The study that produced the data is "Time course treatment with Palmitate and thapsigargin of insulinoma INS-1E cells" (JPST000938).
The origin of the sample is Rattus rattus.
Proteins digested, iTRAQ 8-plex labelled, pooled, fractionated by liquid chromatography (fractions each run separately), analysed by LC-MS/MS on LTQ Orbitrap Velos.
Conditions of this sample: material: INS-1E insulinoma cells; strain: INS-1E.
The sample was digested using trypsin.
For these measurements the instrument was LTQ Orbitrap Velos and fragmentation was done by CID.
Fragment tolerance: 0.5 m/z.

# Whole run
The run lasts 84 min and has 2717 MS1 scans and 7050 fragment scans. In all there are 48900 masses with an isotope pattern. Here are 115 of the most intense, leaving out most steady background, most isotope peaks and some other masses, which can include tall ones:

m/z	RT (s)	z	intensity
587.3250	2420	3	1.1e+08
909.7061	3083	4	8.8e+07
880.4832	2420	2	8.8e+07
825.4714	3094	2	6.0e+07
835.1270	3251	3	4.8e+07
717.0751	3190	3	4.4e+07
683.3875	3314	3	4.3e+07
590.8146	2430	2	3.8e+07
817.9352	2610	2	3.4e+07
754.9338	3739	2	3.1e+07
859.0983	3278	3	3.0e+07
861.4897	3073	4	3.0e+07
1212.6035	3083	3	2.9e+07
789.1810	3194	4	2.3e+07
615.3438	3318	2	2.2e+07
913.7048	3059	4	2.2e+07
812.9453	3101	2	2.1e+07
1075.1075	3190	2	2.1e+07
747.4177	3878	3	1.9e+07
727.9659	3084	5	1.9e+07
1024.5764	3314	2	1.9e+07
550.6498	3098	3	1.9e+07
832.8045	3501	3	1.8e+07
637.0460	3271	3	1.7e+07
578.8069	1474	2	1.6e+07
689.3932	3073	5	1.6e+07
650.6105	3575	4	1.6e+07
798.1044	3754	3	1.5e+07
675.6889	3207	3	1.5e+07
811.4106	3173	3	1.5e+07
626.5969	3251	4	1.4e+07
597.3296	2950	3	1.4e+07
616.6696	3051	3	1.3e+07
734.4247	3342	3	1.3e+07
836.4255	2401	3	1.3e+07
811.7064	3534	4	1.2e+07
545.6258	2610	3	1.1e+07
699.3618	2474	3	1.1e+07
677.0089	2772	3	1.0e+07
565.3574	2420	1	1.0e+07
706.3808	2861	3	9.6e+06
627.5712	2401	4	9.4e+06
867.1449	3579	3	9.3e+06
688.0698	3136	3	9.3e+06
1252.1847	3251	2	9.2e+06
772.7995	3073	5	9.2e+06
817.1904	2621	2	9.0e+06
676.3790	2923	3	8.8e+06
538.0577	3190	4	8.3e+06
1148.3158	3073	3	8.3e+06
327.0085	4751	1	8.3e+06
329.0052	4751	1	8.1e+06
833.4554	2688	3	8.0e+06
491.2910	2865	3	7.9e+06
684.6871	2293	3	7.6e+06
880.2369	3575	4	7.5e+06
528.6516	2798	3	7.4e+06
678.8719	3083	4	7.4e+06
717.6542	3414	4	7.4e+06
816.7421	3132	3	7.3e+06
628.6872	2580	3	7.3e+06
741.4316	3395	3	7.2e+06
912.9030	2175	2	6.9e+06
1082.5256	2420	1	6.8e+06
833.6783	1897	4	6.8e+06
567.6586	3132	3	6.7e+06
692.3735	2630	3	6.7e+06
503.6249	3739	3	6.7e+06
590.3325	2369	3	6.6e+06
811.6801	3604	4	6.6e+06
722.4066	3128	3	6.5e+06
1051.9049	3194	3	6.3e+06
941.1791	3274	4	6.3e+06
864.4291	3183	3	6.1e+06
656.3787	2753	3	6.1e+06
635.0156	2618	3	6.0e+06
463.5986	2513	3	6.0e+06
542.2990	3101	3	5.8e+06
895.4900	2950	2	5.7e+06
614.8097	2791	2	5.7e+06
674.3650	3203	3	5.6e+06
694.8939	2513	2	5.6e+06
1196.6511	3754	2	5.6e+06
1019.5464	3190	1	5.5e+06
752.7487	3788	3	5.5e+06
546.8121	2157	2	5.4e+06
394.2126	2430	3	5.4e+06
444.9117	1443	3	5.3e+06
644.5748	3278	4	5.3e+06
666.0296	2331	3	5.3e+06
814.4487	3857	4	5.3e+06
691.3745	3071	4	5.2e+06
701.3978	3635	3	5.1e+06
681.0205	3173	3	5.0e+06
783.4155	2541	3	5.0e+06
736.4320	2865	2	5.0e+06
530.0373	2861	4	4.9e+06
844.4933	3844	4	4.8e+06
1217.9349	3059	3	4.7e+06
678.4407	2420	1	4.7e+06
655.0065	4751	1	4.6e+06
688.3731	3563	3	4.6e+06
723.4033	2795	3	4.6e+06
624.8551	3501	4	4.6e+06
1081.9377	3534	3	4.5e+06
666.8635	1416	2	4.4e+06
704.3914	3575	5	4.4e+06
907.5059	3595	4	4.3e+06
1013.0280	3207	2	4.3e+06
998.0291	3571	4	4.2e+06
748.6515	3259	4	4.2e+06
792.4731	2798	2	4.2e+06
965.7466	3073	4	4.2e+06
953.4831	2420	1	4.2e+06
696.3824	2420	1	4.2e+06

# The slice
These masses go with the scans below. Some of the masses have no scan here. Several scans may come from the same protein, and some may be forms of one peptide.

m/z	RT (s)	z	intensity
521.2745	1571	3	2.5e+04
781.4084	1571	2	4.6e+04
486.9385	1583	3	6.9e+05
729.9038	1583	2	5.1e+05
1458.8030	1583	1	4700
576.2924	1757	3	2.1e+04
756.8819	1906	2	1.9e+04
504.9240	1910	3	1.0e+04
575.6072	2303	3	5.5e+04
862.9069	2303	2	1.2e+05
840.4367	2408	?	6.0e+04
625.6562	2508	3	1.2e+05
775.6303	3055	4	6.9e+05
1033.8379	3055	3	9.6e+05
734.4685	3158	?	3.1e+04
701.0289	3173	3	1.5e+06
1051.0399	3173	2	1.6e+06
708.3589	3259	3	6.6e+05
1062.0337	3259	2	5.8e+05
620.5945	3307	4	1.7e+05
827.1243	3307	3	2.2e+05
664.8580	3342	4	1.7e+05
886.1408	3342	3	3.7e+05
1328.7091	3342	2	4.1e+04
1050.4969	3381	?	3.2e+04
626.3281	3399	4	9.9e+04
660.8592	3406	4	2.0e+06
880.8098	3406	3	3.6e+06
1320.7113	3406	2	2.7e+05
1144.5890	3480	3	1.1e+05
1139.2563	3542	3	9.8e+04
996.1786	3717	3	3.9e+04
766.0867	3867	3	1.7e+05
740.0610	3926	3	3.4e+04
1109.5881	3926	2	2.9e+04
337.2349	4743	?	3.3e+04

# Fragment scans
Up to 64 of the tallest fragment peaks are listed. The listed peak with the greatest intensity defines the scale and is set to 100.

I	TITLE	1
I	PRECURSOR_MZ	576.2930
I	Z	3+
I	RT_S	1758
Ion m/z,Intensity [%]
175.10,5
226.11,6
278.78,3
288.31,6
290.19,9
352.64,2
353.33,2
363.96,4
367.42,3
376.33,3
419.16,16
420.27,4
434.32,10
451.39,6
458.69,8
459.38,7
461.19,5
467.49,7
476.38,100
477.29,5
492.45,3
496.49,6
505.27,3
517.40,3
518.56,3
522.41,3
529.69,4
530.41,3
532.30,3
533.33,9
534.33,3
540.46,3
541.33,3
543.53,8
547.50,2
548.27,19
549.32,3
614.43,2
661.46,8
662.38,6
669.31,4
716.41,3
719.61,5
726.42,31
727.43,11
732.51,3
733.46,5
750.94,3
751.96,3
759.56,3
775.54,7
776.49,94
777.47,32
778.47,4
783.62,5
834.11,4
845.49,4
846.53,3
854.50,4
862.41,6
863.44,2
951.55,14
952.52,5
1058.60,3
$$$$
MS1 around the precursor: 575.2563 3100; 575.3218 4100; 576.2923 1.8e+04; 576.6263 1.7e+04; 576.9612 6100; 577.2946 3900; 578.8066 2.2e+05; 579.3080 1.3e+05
Leading candidate: (+304.21)-ENLDPQGLHEDR
Est. probability: 99%
Protein: ATP-binding cassette sub-family C member 10 (Abcc10, D3ZX04, Rattus norvegicus)
Peak assignments:
175.10	y1
290.19	y2
419.16	y3
669.31	y5
726.42	y6
854.50	y7
951.55	y8
476.38	y8^2
434.32	b1
548.27	b2
661.46	b3
776.49	b4
1058.60	b7
719.61	b10^2
420.27	y3 M+1
549.32	b2 M+1
727.43	y6 M+1
777.47	b4 M+1
952.52	y8 M+1

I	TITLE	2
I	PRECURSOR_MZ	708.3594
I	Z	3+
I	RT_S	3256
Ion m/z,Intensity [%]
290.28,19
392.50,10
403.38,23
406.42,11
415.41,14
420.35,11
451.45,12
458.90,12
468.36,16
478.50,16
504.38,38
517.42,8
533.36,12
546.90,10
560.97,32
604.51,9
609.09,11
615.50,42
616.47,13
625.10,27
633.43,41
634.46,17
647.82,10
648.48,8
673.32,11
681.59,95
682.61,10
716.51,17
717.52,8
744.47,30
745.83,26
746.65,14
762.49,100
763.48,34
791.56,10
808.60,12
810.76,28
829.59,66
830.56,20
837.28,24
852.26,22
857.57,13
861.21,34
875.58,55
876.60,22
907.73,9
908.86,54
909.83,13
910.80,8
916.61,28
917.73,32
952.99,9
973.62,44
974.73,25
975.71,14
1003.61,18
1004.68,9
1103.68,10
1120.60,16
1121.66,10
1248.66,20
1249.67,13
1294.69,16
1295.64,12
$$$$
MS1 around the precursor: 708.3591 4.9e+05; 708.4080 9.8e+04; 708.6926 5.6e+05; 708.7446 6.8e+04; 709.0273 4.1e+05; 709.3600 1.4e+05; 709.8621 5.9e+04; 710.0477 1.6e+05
Leading candidate: (+304.21)-YM(+15.99)TISGFQIEETIDR
Est. probability: 99%
Protein: Annexin A5 (Anxa5, P14668, Rattus norvegicus)
Peak assignments:
290.28	y2
403.38	y3
504.38	y4
633.43	y5
762.49	y6
875.58	y7
1003.61	y8
604.51	y10^2
1294.69	y11
647.82	y11^2
468.36	b1
615.50	b2
716.51	b3
829.59	b4
916.61	b5
973.62	b6
1120.60	b7
560.97	b7^2
1248.66	b8
625.10	b8^2
681.59	b9^2
810.76	b11^2
861.21	b12^2
917.73	b13^2
744.47	y6-H2O
857.57	y7-H2O
852.26	b12-H2O^2
908.86	b13-H2O^2
616.47	b2 M+1
634.46	y5 M+1
717.52	b3 M+1
763.48	y6 M+1
830.56	b4 M+1
876.60	y7 M+1
974.73	b6 M+1
1004.68	y8 M+1
1121.66	b7 M+1
1249.67	b8 M+1
1295.64	y11 M+1

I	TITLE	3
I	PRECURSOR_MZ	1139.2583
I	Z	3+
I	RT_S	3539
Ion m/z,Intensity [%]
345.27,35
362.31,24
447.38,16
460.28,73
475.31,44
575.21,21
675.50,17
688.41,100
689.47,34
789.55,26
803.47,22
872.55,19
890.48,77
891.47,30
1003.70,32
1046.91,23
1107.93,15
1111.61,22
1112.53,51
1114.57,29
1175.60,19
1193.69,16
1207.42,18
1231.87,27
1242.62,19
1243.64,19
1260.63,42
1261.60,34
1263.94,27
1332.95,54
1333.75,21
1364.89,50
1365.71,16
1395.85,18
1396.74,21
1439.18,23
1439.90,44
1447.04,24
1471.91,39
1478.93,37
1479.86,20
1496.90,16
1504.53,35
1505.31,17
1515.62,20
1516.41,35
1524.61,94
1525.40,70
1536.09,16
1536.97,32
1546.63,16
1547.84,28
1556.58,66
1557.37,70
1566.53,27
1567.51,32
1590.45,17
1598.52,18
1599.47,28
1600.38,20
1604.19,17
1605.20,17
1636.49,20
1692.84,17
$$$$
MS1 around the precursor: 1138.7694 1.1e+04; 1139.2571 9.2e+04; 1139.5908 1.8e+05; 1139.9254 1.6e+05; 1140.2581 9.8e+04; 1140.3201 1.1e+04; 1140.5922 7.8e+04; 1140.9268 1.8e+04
Leading candidate: (+304.21)-GISLNM(+15.99)EQW(+15.99)SQLK(+304.21)EQISDIDDAVR
Est. probability: 85%
Protein: Activated RNA polymerase II transcriptional coactivator p15 (Sub1, Q63396, Rattus norvegicus)
Peak assignments:
345.27	y3
460.28	y4
575.21	y5
688.41	y6
803.47	y7
890.48	y8
1003.70	y9
1260.63	y11
1692.84	y12
1112.53	y16^2
362.31	b1
475.31	b2
675.50	b4
789.55	b5
1193.69	b8
1395.85	b9
1207.42	b15^2
1263.94	b16^2
1364.89	b18^2
1478.93	b20^2
872.55	y8-H2O
1114.57	y10-NH3
1242.62	y11-H2O
1243.64	y11-NH3
1231.87	y18-H2O^2
1175.60	b8-H2O
447.38	a2
689.47	y6 M+1
891.47	y8 M+1
1261.60	y11 M+1

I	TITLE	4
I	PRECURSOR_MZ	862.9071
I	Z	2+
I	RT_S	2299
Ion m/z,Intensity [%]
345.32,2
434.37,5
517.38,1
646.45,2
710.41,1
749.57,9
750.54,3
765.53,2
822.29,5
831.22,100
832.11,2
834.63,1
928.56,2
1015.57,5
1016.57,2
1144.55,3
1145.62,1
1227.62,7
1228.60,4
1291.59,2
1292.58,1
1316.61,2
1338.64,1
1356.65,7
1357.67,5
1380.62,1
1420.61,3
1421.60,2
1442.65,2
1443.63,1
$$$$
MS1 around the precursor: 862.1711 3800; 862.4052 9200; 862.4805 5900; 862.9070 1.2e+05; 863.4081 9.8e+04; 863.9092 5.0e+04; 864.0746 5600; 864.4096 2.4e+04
Leading candidate: (+304.21)-EM(+15.99)ESYYQEIGR
Est. probability: 90%
Protein: DNA 3'-5' helicase (Wrn, A0ABK0KWG5, Rattus norvegicus)
Peak assignments:
345.32	y3
765.53	y6
1015.57	y8
1144.55	y9
646.45	y10^2
434.37	b1
710.41	b3
1380.62	b8
1016.57	y8 M+1
1145.62	y9 M+1

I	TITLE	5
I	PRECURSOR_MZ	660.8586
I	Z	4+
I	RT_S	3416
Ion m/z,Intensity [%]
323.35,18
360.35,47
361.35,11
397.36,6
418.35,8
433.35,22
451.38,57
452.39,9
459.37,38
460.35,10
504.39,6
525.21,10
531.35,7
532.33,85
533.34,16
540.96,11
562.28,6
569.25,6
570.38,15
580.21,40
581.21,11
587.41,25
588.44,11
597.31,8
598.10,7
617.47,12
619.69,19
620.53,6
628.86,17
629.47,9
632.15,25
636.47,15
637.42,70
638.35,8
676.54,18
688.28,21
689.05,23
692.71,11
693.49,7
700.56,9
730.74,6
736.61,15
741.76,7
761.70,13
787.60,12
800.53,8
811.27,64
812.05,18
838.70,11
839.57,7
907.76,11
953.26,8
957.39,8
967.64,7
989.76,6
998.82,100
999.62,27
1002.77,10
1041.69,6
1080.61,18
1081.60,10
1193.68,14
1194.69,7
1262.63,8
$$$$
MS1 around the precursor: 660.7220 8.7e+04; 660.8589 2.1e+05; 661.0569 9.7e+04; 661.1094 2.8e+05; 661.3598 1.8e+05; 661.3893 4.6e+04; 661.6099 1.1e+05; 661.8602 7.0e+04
Leading candidate: (+304.21)-QVIPGLEQSLLDM(+15.99)C(+57.02)VGEK(+304.21)
Est. probability: 99%
Protein: peptidylprolyl isomerase (Fkbp11, A6KCA2, Rattus norvegicus)
Peak assignments:
451.38	y1
637.42	y3
636.47	y8^2
800.53	y11^2
998.82	y15^2
433.35	b1
532.33	b2
1041.69	b7
628.86	b9^2
953.26	b14^2
1002.77	b15^2
989.76	y15-H2O^2
676.54	b10-H2O^2
504.39	a2
617.47	a3
580.21	y2 or y7^2
736.61	y10^2 or y4
452.39	y1 M+1
533.34	b2 M+1
638.35	y3 M+1

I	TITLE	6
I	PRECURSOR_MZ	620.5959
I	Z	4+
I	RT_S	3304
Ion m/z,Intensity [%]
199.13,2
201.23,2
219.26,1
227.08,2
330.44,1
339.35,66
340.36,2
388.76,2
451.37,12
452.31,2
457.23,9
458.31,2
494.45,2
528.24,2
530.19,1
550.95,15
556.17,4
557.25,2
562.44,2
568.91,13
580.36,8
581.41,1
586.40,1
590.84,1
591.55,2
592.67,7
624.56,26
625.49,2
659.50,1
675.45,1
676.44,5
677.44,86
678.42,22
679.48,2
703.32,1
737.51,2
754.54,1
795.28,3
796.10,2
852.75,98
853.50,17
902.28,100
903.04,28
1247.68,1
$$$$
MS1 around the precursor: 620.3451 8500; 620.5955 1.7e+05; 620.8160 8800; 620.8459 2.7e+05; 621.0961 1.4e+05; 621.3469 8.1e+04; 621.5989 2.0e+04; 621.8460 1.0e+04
Leading candidate: (+304.21)-LRDLAGGIFPEDDVPEK(+304.21)
Est. probability: 99%
Protein: Ribosomal RNA processing 1 (Rrp1, Q5M9F3, Rattus norvegicus)
Peak assignments:
451.37	y1
580.36	y2
677.44	y3
339.35	y3^2
388.76	y4^2
550.95	b8^2
624.56	b9^2
737.51	b11^2
852.75	b13^2
902.28	b14^2
562.44	y2-H2O
452.31	y1 M+1
581.41	y2 M+1
678.42	y3 M+1

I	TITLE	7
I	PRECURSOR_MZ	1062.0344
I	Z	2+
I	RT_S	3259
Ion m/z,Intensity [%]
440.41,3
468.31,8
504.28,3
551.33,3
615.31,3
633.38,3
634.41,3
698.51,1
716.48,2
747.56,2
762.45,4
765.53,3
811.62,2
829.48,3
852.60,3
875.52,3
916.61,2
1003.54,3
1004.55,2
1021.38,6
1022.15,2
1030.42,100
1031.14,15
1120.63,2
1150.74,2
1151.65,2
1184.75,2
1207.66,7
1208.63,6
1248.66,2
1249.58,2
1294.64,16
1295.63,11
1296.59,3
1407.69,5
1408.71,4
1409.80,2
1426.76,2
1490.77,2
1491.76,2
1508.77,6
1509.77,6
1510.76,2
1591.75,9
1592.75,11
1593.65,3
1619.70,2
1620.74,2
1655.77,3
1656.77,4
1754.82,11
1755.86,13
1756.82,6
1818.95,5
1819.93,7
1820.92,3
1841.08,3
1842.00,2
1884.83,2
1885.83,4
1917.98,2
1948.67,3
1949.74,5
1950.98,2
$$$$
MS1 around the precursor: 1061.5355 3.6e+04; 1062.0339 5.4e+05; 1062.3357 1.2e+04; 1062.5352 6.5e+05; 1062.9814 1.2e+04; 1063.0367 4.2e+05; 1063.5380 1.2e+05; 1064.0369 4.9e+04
Same neutral mass as scan 2, at another charge and at about the same time. Shared peaks include that scan's b7, b8, y4, y5, y6, y7, y8 and y11.
Leading candidate: (+304.21)-YM(+15.99)TISGFQIEETIDR
Est. probability: 99%
Protein: Annexin A5 (Anxa5, P14668, Rattus norvegicus)
Peak assignments:
504.28	y4
633.38	y5
762.45	y6
875.52	y7
1003.54	y8
1207.66	y10
1294.64	y11
1407.69	y12
1508.77	y13
1655.77	y14
468.31	b1
716.48	b3
829.48	b4
1120.63	b7
1248.66	b8
440.41	a1
1591.75	a11
1004.55	y8 M+1
1208.63	y10 M+1
1295.63	y11 M+1
1408.71	y12 M+1
1509.77	y13 M+1
1656.77	y14 M+1

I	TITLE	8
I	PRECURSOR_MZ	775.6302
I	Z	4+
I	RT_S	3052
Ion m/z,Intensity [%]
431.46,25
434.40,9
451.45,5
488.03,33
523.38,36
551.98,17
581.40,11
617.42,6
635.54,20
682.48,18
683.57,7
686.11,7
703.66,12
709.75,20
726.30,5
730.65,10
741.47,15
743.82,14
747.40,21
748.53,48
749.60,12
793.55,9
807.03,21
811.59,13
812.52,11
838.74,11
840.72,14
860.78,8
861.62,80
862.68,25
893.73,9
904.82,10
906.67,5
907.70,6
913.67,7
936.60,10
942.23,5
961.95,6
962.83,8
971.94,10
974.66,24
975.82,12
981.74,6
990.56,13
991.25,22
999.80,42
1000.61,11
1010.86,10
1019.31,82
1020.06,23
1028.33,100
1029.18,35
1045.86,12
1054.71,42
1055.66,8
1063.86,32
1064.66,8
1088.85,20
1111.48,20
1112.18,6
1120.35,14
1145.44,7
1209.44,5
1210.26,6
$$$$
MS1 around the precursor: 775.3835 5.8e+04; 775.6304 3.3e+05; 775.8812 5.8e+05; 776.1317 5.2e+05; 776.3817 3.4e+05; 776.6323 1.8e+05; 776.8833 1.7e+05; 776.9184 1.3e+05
Leading candidate: (+304.21)-ENSLILAGGDC(+57.02)QLHTM(+15.99)DLETGTFTR
Est. probability: 99%
Protein: THO complex subunit 6 homolog (Thoc6, Q6AY87, Rattus norvegicus)
Peak assignments:
581.40	y5
682.48	y6
811.59	y7
913.67	y15^2
999.80	y17^2
1028.33	y18^2
1063.86	y19^2
709.75	y19^3
1120.35	y20^2
747.40	y20^3
434.40	b1
748.53	b4
861.62	b5
974.66	b6
488.03	b6^2
1045.86	b7
523.38	b7^2
838.74	b13^2
1088.85	b17^2
1145.44	b18^2
990.56	y17-H2O^2
1054.71	y19-H2O^2
617.42	b3-H2O
683.57	y6 M+1
749.60	b4 M+1
862.68	b5 M+1
975.82	b6 M+1

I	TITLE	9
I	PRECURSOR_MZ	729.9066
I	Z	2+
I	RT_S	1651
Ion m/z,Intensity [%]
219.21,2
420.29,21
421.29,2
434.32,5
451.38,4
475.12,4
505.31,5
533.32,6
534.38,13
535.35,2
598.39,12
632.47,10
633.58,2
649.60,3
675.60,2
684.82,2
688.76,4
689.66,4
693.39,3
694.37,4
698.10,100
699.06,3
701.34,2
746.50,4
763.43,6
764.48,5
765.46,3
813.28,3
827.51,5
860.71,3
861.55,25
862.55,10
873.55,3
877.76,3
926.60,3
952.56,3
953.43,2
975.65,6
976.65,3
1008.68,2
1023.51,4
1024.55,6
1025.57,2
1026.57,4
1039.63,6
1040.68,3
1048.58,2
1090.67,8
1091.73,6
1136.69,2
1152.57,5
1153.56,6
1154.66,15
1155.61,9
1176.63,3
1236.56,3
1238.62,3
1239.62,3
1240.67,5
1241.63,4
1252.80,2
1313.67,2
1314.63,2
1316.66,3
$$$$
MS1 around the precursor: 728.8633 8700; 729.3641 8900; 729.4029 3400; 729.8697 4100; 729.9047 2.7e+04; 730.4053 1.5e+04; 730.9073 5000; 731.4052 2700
Leading candidate: (+304.21)-DLVNDM(+15.99)K(+304.21)
Est. probability: 99%
Protein: Annexin A5 (Anxa5, P14668, Rattus norvegicus)
Peak assignments:
451.38	y1
598.39	y2
827.51	y4
926.60	y5
1039.63	y6
420.29	b1
533.32	b2
632.47	b3
746.50	b4
861.55	b5
1008.68	b6
434.32	y1-NH3
505.31	a2
421.29	b1 M+1
633.58	b3 M+1
862.55	b5 M+1
1040.68	y6 M+1

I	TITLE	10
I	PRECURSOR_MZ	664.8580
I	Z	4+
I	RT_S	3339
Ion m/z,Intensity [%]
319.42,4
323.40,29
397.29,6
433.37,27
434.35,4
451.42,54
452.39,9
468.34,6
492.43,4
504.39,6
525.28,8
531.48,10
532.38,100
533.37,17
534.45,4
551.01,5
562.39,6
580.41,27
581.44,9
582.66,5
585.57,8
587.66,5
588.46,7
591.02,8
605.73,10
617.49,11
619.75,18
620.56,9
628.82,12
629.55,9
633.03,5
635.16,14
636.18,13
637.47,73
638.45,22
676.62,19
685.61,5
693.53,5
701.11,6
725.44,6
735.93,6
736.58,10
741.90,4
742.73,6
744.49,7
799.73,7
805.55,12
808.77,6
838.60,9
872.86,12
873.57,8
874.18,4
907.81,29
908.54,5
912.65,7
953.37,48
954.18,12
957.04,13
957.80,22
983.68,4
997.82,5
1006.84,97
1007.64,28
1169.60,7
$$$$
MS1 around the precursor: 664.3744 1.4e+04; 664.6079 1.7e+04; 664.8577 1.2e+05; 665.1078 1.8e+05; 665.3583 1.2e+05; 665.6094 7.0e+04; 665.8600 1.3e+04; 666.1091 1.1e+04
Compared with scan 5, this peptide measures about 16.00 Da heavier. Recurring here: scan 5's b1, b2, b9^2, y1 and y3. Moved by the same mass, divided by the ion's charge: scan 5's y15^2 to 1006.84.
Leading candidate: (+304.21)-QVIPGLEQSLLDM(+31.99)C(+57.02)VGEK(+304.21)
Est. probability: 90%
Protein: peptidylprolyl isomerase (Fkbp11, A6KCA2, Rattus norvegicus)
Peak assignments:
451.42	y1
580.41	y2
637.47	y3
319.42	y3^2
736.58	y4
701.11	y9^2
744.49	y10^2
872.86	y12^2
1006.84	y15^2
433.37	b1
532.38	b2
323.40	b3^2
912.65	b6
585.57	b8^2
628.82	b9^2
685.61	b10^2
562.39	y2-H2O
725.44	b4-NH3
676.62	b10-H2O^2
504.39	a2
617.49	a3
452.39	y1 M+1
533.37	b2 M+1
581.44	y2 M+1
638.45	y3 M+1

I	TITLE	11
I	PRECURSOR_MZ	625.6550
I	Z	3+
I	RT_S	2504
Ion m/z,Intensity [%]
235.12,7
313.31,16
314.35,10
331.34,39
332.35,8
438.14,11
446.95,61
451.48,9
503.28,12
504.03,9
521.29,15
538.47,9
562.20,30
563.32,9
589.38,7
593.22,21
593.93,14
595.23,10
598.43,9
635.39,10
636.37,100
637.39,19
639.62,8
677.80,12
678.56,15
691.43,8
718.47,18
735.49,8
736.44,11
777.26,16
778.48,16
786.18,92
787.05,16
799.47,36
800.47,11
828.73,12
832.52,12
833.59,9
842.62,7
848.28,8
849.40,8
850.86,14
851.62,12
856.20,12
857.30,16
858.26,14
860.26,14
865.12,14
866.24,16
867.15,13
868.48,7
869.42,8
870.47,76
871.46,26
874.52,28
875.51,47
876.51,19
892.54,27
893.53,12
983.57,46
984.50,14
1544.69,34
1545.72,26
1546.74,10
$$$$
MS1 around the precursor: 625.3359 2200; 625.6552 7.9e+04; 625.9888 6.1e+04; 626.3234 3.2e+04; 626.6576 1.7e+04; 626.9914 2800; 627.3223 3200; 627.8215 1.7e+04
Leading candidate: (+304.21)-SEDYALPSYVDRR
Est. probability: 99%
Protein: Cytochrome c oxidase subunit 4 isoform 1, mitochondrial (Cox4i1, P10888, Rattus norvegicus)
Peak assignments:
331.34	y2
892.54	y7
446.95	y7^2
677.80	y11^2
521.29	b2
636.37	b3
799.47	b4
870.47	b5
983.57	b6
1544.69	b11
850.86	b12^2
313.31	y2-H2O
691.43	y5-NH3
874.52	y7-H2O
875.51	y7-NH3
503.28	y8^2 or b2-H2O
637.39	b3 M+1
800.47	b4 M+1
871.46	b5 M+1
876.51	y7-NH3 M+1
893.53	y7 M+1
984.50	b6 M+1
1545.72	b11 M+1

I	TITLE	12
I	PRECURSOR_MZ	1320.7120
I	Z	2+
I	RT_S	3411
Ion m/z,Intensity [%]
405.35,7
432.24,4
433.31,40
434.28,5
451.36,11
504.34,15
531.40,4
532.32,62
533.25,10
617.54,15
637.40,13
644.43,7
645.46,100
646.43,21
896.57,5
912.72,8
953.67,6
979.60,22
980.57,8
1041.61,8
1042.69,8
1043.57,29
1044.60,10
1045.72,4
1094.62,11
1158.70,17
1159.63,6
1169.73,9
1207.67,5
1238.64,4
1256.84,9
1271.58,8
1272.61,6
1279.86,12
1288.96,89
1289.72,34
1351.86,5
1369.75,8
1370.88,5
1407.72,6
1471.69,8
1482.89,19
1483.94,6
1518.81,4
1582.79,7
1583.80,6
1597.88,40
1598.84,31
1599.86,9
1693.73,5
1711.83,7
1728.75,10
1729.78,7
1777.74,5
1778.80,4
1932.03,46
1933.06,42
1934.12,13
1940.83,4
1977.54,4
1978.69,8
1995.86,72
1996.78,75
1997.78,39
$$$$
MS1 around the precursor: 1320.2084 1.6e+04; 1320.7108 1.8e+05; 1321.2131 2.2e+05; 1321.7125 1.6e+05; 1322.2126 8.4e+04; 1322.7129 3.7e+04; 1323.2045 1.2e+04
Same neutral mass as scan 5, at another charge and at about the same time. Recurring here: scan 5's b1, b2, b7, y1 and y3.
Leading candidate: (+304.21)-QVIPGLEQSLLDM(+15.99)C(+57.02)VGEK(+304.21)
Est. probability: 99%
Protein: peptidylprolyl isomerase (Fkbp11, A6KCA2, Rattus norvegicus)
Peak assignments:
451.36	y1
637.40	y3
896.57	y5
1043.57	y6
1158.70	y7
1271.58	y8
1471.69	y10
1599.86	y11
1728.75	y12
1995.86	y15
433.31	b1
532.32	b2
645.46	b3
1041.61	b7
1169.73	b8
1256.84	b9
1369.75	b10
1482.89	b11
1597.88	b12
1582.79	y11-NH3
1711.83	y12-NH3
1238.64	b9-H2O
1351.86	b10-H2O
405.35	a1
504.34	a2
617.54	a3
533.25	b2 M+1
646.43	b3 M+1
1044.60	y6 M+1
1159.63	y7 M+1
1272.61	y8 M+1
1370.88	b10 M+1
1483.94	b11 M+1
1583.80	y11-NH3 M+1
1598.84	b12 M+1
1729.78	y12 M+1
1996.78	y15 M+1

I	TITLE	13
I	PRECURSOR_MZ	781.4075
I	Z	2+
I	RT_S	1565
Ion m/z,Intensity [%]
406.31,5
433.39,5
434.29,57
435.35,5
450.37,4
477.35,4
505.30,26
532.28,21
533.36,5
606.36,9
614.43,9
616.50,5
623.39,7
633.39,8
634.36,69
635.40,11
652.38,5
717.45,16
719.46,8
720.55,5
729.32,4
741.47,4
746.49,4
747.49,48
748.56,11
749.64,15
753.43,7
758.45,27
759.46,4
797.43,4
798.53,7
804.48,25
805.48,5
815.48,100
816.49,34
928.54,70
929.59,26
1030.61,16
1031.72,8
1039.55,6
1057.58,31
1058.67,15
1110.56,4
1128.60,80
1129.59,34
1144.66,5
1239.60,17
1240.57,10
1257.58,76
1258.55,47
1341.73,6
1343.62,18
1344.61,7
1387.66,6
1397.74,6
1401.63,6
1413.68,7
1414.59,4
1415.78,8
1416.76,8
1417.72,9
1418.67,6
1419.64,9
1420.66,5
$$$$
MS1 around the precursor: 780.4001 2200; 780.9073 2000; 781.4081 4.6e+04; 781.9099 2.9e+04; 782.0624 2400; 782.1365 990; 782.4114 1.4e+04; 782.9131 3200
Leading candidate: (+304.21)-EAELGPENTAAR
Est. probability: 99%
Protein: Microtubule-associated protein 1A (Map1a, P34926, Rattus norvegicus)
Peak assignments:
532.28	y5
758.45	y7
815.48	y8
928.54	y9
1057.58	y10
1128.60	y11
434.29	b1
505.30	b2
634.36	b3
747.49	b4
804.48	b5
1030.61	b7
1144.66	b8
1387.66	b11
741.47	y7-NH3
797.43	y8-H2O
1039.55	y10-H2O
1110.56	y11-H2O
616.50	b3-H2O
729.32	b4-H2O
406.31	a1
477.35	a2
606.36	a3
719.46	a4
435.35	b1 M+1
533.36	y5 M+1
635.40	b3 M+1
748.56	b4 M+1
759.46	y7 M+1
805.48	b5 M+1
816.49	y8 M+1
929.59	y9 M+1
1031.72	b7 M+1
1058.67	y10 M+1
1129.59	y11 M+1

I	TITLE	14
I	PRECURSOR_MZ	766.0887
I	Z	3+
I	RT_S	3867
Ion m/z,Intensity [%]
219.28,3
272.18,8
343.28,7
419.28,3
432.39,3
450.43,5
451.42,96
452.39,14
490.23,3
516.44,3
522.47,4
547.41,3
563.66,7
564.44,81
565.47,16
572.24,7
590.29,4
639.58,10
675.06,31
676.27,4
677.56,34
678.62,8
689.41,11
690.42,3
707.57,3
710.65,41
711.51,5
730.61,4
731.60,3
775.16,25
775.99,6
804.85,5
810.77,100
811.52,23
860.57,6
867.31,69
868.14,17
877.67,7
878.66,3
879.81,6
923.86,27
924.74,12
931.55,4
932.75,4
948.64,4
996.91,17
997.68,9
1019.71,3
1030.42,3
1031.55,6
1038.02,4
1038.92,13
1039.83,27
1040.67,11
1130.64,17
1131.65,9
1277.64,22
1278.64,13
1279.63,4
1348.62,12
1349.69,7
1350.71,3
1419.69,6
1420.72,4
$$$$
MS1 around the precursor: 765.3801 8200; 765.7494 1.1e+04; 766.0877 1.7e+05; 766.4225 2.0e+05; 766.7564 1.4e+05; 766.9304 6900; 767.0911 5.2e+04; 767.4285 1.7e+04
Leading candidate: (+42.01)-M(+15.99)ELSAVGERVFAAEALLK(+304.21)
Est. probability: 99%
Protein: Chromobox 8 (Cbx8, A6HL67, Rattus norvegicus)
Peak assignments:
451.42	y1
564.44	y2
677.56	y3
877.67	y5
948.64	y6
1019.71	y7
432.39	b3
590.29	b5
689.41	b6
1031.55	b9
516.44	b9^2
1130.64	b10
1277.64	b11
639.58	b11^2
1348.62	b12
675.06	b12^2
1419.69	b13
710.65	b13^2
775.16	b14^2
810.77	b15^2
867.31	b16^2
923.86	b17^2
547.41	y2-NH3
730.61	y4-H2O
860.57	y5-NH3
931.55	y6-NH3
572.24	b5-H2O
452.39	y1 M+1
565.47	y2 M+1
678.62	y3 M+1
690.42	b6 M+1
878.66	y5 M+1
1131.65	b10 M+1
1278.64	b11 M+1
1349.69	b12 M+1
1420.72	b13 M+1

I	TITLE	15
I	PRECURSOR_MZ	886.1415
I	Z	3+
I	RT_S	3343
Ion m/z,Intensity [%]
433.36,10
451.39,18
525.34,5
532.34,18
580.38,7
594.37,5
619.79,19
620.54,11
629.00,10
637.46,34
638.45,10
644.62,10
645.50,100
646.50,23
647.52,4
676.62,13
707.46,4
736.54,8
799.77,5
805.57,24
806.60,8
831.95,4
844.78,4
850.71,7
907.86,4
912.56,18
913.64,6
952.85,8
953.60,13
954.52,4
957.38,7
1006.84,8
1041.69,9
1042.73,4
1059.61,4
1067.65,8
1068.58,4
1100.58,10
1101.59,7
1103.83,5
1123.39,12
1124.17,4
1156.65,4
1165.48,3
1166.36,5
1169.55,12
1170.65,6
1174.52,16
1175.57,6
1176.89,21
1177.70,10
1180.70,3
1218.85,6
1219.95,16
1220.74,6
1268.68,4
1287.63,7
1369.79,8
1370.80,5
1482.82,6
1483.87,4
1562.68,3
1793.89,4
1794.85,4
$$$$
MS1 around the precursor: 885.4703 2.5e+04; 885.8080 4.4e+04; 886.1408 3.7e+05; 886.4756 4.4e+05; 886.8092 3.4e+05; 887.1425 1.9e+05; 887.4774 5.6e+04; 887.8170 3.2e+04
The same neutral mass as scan 10, at another charge and at about the same time. Shared peaks include that scan's b2, b6, b9^2, y1, y2, y3, y4 and y15^2.
Leading candidate: (+304.21)-QVIPGLEQSLLDM(+31.99)C(+57.02)VGEK(+304.21)
Est. probability: 90%
Protein: peptidylprolyl isomerase (Fkbp11, A6KCA2, Rattus norvegicus)
Peak assignments:
451.39	y1
580.38	y2
637.46	y3
736.54	y4
1059.61	y6
1174.52	y7
1287.63	y8
644.62	y8^2
1006.84	y15^2
433.36	b1
532.34	b2
645.50	b3
912.56	b6
1041.69	b7
629.00	b9^2
1369.79	b10
1482.82	b11
1156.65	y7-H2O
676.62	b10-H2O^2
638.45	y3 M+1
646.50	b3 M+1
913.64	b6 M+1
1042.73	b7 M+1
1175.57	y7 M+1
1370.80	b10 M+1
1483.87	b11 M+1

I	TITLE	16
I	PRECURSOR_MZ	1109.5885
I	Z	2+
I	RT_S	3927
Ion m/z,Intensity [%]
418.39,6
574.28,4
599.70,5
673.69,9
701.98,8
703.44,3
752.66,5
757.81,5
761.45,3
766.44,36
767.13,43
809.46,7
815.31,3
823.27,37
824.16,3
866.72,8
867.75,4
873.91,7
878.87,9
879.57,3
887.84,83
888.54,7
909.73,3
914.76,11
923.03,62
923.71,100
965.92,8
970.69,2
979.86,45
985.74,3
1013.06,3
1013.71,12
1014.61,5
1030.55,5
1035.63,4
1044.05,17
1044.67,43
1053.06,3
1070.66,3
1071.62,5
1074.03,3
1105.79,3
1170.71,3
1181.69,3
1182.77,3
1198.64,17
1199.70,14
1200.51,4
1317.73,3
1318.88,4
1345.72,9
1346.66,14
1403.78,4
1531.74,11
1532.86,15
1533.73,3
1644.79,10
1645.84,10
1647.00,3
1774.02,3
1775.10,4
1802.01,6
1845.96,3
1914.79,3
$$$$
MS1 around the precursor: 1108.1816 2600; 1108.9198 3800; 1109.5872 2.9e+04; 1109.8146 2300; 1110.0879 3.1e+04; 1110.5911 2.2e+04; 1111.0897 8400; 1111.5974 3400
Leading candidate: (+304.21)-IREYFGQFGEIEAIEL
Est. probability: 98%
Protein: Heterogeneous nuclear ribonucleoprotein A/B (Hnrnpab, A6HE59, Rattus norvegicus)
Peak assignments:
574.28	y5
1644.79	y14
418.39	b1
703.44	b3
1013.71	b5
1070.66	b6
1198.64	b7
1345.72	b8
673.69	b8^2
701.98	b9^2
1531.74	b10
766.44	b10^2
823.27	b11^2
1774.02	b12
887.84	b12^2
923.03	b13^2
979.86	b14^2
1044.05	b15^2
1181.69	b7-NH3
1170.71	a7
1317.73	a8
1014.61	b5 M+1
1182.77	b7-NH3 M+1
1199.70	b7 M+1
1645.84	y14 M+1
1775.10	b12 M+1

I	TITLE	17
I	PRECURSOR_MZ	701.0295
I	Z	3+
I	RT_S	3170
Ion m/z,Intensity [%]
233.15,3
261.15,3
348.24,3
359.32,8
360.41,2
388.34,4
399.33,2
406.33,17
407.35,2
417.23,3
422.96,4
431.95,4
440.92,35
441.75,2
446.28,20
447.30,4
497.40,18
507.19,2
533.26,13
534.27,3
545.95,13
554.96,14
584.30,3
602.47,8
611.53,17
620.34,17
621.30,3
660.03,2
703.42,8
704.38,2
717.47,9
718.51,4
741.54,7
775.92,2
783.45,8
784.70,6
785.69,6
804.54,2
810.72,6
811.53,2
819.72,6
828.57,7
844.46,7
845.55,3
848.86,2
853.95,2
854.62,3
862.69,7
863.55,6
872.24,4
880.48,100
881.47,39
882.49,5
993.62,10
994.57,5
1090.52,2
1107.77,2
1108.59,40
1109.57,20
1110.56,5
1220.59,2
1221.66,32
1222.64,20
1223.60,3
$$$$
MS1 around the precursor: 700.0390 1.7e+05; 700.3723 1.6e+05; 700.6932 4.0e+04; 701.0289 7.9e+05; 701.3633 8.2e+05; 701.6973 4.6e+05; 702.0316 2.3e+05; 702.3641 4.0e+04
Leading candidate: (+304.21)-TPVDYIDLPYSSSPSR
Est. probability: 99%
Protein: RCG57450 (rCG_57450, A6JH59, Rattus norvegicus)
Peak assignments:
359.32	y3
446.28	y4
533.26	y5
620.34	y6
783.45	y7
440.92	y8^2
497.40	y9^2
554.96	y10^2
1221.66	y11
406.33	b1
717.47	b4
660.03	b9^2
828.57	b12^2
872.24	b13^2
545.95	y10-H2O^2
775.92	b11-H2O^2
611.53	y11^2 or b8^2
880.48	y8 or b5
993.62	b6 or y9
1108.59	y10 or b7
360.41	y3 M+1
407.35	b1 M+1
447.30	y4 M+1
534.27	y5 M+1
621.30	y6 M+1
718.51	b4 M+1
1222.64	y11 M+1

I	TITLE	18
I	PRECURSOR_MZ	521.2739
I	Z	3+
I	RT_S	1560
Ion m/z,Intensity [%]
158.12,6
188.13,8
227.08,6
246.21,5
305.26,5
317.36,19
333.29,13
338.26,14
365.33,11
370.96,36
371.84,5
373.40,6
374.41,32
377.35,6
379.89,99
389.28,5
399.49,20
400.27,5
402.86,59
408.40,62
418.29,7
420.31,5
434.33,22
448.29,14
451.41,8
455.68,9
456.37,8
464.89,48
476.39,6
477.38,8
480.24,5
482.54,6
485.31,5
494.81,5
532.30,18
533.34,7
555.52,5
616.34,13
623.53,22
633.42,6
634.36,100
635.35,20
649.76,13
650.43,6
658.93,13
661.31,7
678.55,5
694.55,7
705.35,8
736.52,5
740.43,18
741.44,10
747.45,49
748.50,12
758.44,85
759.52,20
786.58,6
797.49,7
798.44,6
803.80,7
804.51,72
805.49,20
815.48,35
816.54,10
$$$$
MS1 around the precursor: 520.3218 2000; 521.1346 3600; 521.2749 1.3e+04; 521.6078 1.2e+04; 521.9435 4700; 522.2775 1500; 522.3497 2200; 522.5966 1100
Same neutral mass as scan 13, at another charge and at about the same time. Recurring here: that scan's b1, b3, b4, b5, y5, y7 and y8.
Leading candidate: (+304.21)-EAELGPENTAAR
Est. probability: 99%
Protein: Microtubule-associated protein 1A (Map1a, P34926, Rattus norvegicus)
Peak assignments:
246.21	y2
317.36	y3
418.29	y4
532.30	y5
661.31	y6
758.44	y7
379.89	y7^2
815.48	y8
408.40	y8^2
464.89	y9^2
434.33	b1
634.36	b3
747.45	b4
374.41	b4^2
804.51	b5
451.41	b6^2
623.53	b9^2
658.93	b10^2
694.55	b11^2
158.12	y1-NH3
740.43	y7-H2O
797.49	y8-H2O
399.49	y8-H2O^2
616.34	b3-H2O
786.58	b5-H2O
477.38	a2
533.34	y5 M+1
635.35	b3 M+1
741.44	y7-H2O M+1
748.50	b4 M+1
759.52	y7 M+1
805.49	b5 M+1
816.54	y8 M+1

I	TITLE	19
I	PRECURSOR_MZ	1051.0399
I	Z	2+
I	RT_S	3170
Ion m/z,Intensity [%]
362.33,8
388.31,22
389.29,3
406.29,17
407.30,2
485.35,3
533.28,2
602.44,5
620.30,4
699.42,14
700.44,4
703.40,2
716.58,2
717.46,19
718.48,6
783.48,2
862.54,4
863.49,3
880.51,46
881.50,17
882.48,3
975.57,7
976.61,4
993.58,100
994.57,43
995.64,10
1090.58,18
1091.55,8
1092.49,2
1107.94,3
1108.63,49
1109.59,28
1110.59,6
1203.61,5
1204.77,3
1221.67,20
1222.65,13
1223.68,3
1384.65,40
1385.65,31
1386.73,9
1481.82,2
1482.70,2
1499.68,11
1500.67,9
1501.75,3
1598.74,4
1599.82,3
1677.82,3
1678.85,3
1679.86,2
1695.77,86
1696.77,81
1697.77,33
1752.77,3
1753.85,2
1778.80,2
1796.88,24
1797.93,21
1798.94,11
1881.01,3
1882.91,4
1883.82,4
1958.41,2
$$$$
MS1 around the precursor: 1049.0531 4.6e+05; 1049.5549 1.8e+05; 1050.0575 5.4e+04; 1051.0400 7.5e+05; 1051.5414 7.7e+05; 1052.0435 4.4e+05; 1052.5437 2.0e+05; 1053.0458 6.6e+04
Same neutral mass as scan 17, in a different charge state and at about the same time. The peaks in common include that scan's b1, b4, y5, y6 and y7.
Leading candidate: (+304.21)-TPVDYIDLPYSSSPSR
Est. probability: 99%
Protein: RCG57450 (rCG_57450, A6JH59, Rattus norvegicus)
Peak assignments:
533.28	y5
620.30	y6
783.48	y7
1384.65	y12
1499.68	y13
1598.74	y14
1695.77	y15
406.29	b1
602.44	b3
717.46	b4
1677.82	y15-H2O
485.35	b2-H2O
699.42	b4-H2O
880.51	b5 or y8
993.58	y9 or b6
1090.58	b7-H2O or y10-H2O
1108.63	b7 or y10
1221.67	y11 or b8
407.30	b1 M+1
718.48	b4 M+1
1385.65	y12 M+1
1500.67	y13 M+1
1599.82	y14 M+1
1696.77	y15 M+1

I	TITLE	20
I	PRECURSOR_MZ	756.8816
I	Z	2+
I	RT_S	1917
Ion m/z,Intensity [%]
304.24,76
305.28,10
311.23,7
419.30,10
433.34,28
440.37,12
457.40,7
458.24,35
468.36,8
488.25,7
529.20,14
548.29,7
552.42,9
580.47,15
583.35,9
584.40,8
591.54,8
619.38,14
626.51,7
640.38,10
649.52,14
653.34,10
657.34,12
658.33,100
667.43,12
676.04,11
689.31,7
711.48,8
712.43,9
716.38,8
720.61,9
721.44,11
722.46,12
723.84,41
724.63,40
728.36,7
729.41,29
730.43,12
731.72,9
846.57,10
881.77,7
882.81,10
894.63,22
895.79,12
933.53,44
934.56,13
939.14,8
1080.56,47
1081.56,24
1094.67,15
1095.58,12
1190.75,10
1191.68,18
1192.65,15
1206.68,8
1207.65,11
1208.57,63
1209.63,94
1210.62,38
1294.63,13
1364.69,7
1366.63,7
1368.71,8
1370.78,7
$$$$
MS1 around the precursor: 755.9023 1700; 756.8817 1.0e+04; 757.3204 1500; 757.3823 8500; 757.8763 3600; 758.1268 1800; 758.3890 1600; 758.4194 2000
Leading candidate: (+304.21)-QFSVQAEDER
Est. probability: 99%
Protein: E3 ubiquitin-protein ligase TRIP12 (Trip12, F1LP64, Rattus norvegicus)
Peak assignments:
304.24	y2
419.30	y3
548.29	y4
619.38	y5
846.57	y7
933.53	y8
1080.56	y9
433.34	b1
580.47	b2
667.43	b3
894.63	b5
1094.67	b7
1209.63	b8
729.41	y6-H2O
649.52	b3-H2O
1191.68	b8-H2O
552.42	a2
895.79	b5 M+1
934.56	y8 M+1
1081.56	y9 M+1
1095.58	b7 M+1
1210.62	b8 M+1

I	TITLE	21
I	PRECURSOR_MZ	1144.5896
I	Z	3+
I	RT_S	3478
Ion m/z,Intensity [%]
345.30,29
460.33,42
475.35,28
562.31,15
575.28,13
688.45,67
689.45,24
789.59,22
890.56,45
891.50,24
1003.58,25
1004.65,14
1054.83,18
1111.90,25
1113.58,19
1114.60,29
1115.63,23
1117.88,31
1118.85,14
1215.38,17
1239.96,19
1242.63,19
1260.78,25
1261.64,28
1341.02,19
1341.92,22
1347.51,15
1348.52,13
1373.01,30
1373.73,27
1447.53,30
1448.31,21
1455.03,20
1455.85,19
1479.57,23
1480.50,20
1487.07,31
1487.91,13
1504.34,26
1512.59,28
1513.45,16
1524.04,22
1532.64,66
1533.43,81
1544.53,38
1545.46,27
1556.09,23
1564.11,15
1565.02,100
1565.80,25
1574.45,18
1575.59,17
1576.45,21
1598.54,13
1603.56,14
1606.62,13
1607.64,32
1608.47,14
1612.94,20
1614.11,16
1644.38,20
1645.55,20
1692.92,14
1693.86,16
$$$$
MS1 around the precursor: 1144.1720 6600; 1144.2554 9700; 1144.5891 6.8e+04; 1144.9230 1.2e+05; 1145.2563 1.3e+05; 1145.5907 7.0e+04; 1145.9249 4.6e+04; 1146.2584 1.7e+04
Leading candidate: (+304.21)-GISLNM(+15.99)EQW(+31.99)SQLK(+304.21)EQISDIDDAVR
Est. probability: 35%
Protein: Activated RNA polymerase II transcriptional coactivator p15 (Sub1, Q63396, Rattus norvegicus), if the peptide is right
Peak assignments:
345.30	y3
460.33	y4
575.28	y5
688.45	y6
890.56	y8
1003.58	y9
1260.78	y11
1692.92	y12
1479.57	y22^2
475.35	b2
562.31	b3
789.59	b5
1215.38	b15^2
1373.01	b18^2
1487.07	b20^2
1544.53	b21^2
1113.58	y10-H2O
1114.60	y10-NH3
1242.63	y11-H2O
689.45	y6 M+1
891.50	y8 M+1
1004.65	y9 M+1
1115.63	y10-NH3 M+1
1693.86	y12 M+1

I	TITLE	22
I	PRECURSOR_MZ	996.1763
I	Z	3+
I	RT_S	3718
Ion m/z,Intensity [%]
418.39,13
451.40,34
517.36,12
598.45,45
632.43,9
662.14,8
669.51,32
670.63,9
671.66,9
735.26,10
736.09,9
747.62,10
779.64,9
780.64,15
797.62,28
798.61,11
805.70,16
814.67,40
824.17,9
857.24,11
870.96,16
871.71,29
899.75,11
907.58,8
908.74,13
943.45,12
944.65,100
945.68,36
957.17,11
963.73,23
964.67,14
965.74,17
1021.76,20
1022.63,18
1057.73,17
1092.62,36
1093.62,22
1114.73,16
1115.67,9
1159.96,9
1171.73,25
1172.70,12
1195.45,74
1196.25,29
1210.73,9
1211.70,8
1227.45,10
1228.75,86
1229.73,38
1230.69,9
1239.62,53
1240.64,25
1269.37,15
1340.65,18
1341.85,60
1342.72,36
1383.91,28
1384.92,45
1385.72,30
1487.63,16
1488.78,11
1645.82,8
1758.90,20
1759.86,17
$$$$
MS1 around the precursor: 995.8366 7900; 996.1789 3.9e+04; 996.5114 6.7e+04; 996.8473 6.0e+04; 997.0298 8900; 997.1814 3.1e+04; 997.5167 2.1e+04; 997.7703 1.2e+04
Leading candidate: (+304.21)-IVDDC(+57.02)GGAFTM(+15.99)GTIGGGIFQAFK(+304.21)
Est. probability: 99%
Protein: Mitochondrial import inner membrane translocase subunit Tim17-A (Timm17a, O35092, Rattus norvegicus)
Peak assignments:
451.40	y1
598.45	y2
669.51	y3
797.62	y4
944.65	y5
1057.73	y6
1114.73	y7
1171.73	y8
1228.75	y9
1341.85	y10
824.17	y13^2
418.39	b1
517.36	b2
632.43	b3
747.62	b4
907.58	b5
1092.62	b8
1239.62	b9
1340.65	b10
1487.63	b11
1645.82	b13
1758.90	b14
908.74	b15^2
965.74	b17^2
1159.96	b20^2
1195.45	b21^2
1210.73	y9-H2O
814.67	b13-H2O^2
870.96	b14-H2O^2
670.63	y3 M+1
798.61	y4 M+1
945.68	y5 M+1
1093.62	b8 M+1
1115.67	y7 M+1
1172.70	y8 M+1
1211.70	y9-H2O M+1
1229.73	y9 M+1
1240.64	b9 M+1
1342.72	y10 M+1
1488.78	b11 M+1
1759.86	b14 M+1

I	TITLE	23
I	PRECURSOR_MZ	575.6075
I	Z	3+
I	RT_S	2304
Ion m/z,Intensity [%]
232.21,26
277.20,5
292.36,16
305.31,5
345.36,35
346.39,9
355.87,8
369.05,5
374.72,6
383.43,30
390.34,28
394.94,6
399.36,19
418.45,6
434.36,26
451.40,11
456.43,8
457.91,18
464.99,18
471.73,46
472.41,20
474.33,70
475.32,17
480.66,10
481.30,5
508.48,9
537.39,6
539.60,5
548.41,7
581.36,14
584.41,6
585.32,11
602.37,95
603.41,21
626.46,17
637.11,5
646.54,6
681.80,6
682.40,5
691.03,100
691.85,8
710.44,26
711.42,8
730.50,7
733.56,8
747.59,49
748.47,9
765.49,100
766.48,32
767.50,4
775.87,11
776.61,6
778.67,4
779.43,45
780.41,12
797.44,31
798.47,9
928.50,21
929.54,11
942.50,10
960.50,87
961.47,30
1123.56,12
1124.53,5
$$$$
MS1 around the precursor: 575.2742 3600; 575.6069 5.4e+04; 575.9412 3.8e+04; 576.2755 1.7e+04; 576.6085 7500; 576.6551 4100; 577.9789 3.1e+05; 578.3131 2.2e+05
The same neutral mass as scan 4, at another charge and at about the same time. Shared peaks include that scan's b1, b3, y3, y6 and y10^2.
Leading candidate: (+304.21)-EM(+15.99)ESYYQEIGR
Est. probability: 99%
Protein: DNA 3'-5' helicase (Wrn, A0ABK0KWG5, Rattus norvegicus)
Peak assignments:
232.21	y2
345.36	y3
474.33	y4
602.37	y5
765.49	y6
383.43	y6^2
928.50	y7
464.99	y7^2
508.48	y8^2
646.54	y10^2
434.36	b1
581.36	b2
710.44	b3
797.44	b4
399.36	b4^2
960.50	b5
480.66	b5^2
1123.56	b6
626.46	b7^2
691.03	b8^2
747.59	b9^2
775.87	b10^2
584.41	y5-H2O
585.32	y5-NH3
779.43	b4-H2O
942.50	b5-H2O
471.73	b5-H2O^2
475.32	y4 M+1
603.41	y5 M+1
711.42	b3 M+1
766.48	y6 M+1
780.41	b4-H2O M+1
798.47	b4 M+1
929.54	y7 M+1
961.47	b5 M+1
1124.53	b6 M+1

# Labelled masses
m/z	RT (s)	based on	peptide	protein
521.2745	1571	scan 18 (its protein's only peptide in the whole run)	(+304.21)-EAELGPENTAAR	Map1a (rests on one peptide)
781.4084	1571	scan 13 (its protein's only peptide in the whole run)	(+304.21)-EAELGPENTAAR	Map1a (rests on one peptide)
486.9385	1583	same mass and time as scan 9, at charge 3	(+304.21)-DLVNDM(+15.99)K(+304.21)	Anxa5
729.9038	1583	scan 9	(+304.21)-DLVNDM(+15.99)K(+304.21)	Anxa5
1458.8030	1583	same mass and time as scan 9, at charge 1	(+304.21)-DLVNDM(+15.99)K(+304.21)	Anxa5
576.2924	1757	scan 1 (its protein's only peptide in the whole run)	(+304.21)-ENLDPQGLHEDR	Abcc10 (rests on one peptide)
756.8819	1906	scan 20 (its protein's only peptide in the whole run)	(+304.21)-QFSVQAEDER	Trip12 (rests on one peptide)
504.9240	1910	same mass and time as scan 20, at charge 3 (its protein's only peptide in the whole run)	(+304.21)-QFSVQAEDER	Trip12 (rests on one peptide)
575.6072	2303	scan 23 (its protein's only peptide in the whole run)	(+304.21)-EM(+15.99)ESYYQEIGR	Wrn (rests on one peptide)
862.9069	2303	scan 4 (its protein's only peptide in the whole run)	(+304.21)-EM(+15.99)ESYYQEIGR	Wrn (rests on one peptide)
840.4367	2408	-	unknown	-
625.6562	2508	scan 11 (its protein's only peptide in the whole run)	(+304.21)-SEDYALPSYVDRR	Cox4i1 (rests on one peptide)
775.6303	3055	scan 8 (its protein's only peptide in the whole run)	(+304.21)-ENSLILAGGDC(+57.02)QLHTM(+15.99)DLETGTFTR	Thoc6 (rests on one peptide)
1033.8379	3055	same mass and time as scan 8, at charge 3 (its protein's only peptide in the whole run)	(+304.21)-ENSLILAGGDC(+57.02)QLHTM(+15.99)DLETGTFTR	Thoc6 (rests on one peptide)
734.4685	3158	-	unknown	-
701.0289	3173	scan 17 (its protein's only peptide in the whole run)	(+304.21)-TPVDYIDLPYSSSPSR	RCG57450 (A6JH59) (rests on one peptide)
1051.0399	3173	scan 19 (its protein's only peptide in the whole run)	(+304.21)-TPVDYIDLPYSSSPSR	RCG57450 (A6JH59) (rests on one peptide)
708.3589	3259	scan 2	(+304.21)-YM(+15.99)TISGFQIEETIDR	Anxa5
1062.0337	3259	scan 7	(+304.21)-YM(+15.99)TISGFQIEETIDR	Anxa5
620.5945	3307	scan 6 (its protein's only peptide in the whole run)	(+304.21)-LRDLAGGIFPEDDVPEK(+304.21)	Rrp1 (rests on one peptide)
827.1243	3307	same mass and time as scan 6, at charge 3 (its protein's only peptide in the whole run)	(+304.21)-LRDLAGGIFPEDDVPEK(+304.21)	Rrp1 (rests on one peptide)
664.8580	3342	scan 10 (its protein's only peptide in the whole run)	(+304.21)-QVIPGLEQSLLDM(+31.99)C(+57.02)VGEK(+304.21)	Fkbp11 (rests on one peptide)
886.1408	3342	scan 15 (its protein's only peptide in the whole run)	(+304.21)-QVIPGLEQSLLDM(+31.99)C(+57.02)VGEK(+304.21)	Fkbp11 (rests on one peptide)
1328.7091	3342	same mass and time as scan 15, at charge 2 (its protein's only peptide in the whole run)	(+304.21)-QVIPGLEQSLLDM(+31.99)C(+57.02)VGEK(+304.21)	Fkbp11 (rests on one peptide)
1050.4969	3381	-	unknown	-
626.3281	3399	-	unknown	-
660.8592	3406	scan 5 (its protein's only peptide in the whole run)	(+304.21)-QVIPGLEQSLLDM(+15.99)C(+57.02)VGEK(+304.21)	Fkbp11 (rests on one peptide)
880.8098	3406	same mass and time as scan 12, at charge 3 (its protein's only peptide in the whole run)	(+304.21)-QVIPGLEQSLLDM(+15.99)C(+57.02)VGEK(+304.21)	Fkbp11 (rests on one peptide)
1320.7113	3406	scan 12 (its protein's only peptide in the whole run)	(+304.21)-QVIPGLEQSLLDM(+15.99)C(+57.02)VGEK(+304.21)	Fkbp11 (rests on one peptide)
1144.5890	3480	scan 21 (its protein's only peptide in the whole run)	(+304.21)-GISLNM(+15.99)EQW(+31.99)SQLK(+304.21)EQISDIDDAVR (only a guess)	Sub1, if the peptide is right (rests on one peptide)
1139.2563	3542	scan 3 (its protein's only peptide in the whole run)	(+304.21)-GISLNM(+15.99)EQW(+15.99)SQLK(+304.21)EQISDIDDAVR	Sub1 (rests on one peptide)
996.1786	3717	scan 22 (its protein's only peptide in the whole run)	(+304.21)-IVDDC(+57.02)GGAFTM(+15.99)GTIGGGIFQAFK(+304.21)	Timm17a (rests on one peptide)
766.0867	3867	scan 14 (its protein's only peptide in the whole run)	(+42.01)-M(+15.99)ELSAVGERVFAAEALLK(+304.21)	Cbx8 (rests on one peptide)
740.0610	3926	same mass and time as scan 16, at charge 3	(+304.21)-IREYFGQFGEIEAIEL	Hnrnpab
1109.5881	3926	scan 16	(+304.21)-IREYFGQFGEIEAIEL	Hnrnpab
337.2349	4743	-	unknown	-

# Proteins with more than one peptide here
- Scans 2, 7 and 9: 2 peptides of Annexin A5 (Anxa5, P14668, Rattus norvegicus). These scans cover residues 62-68 and 211-225 of its 319 residues.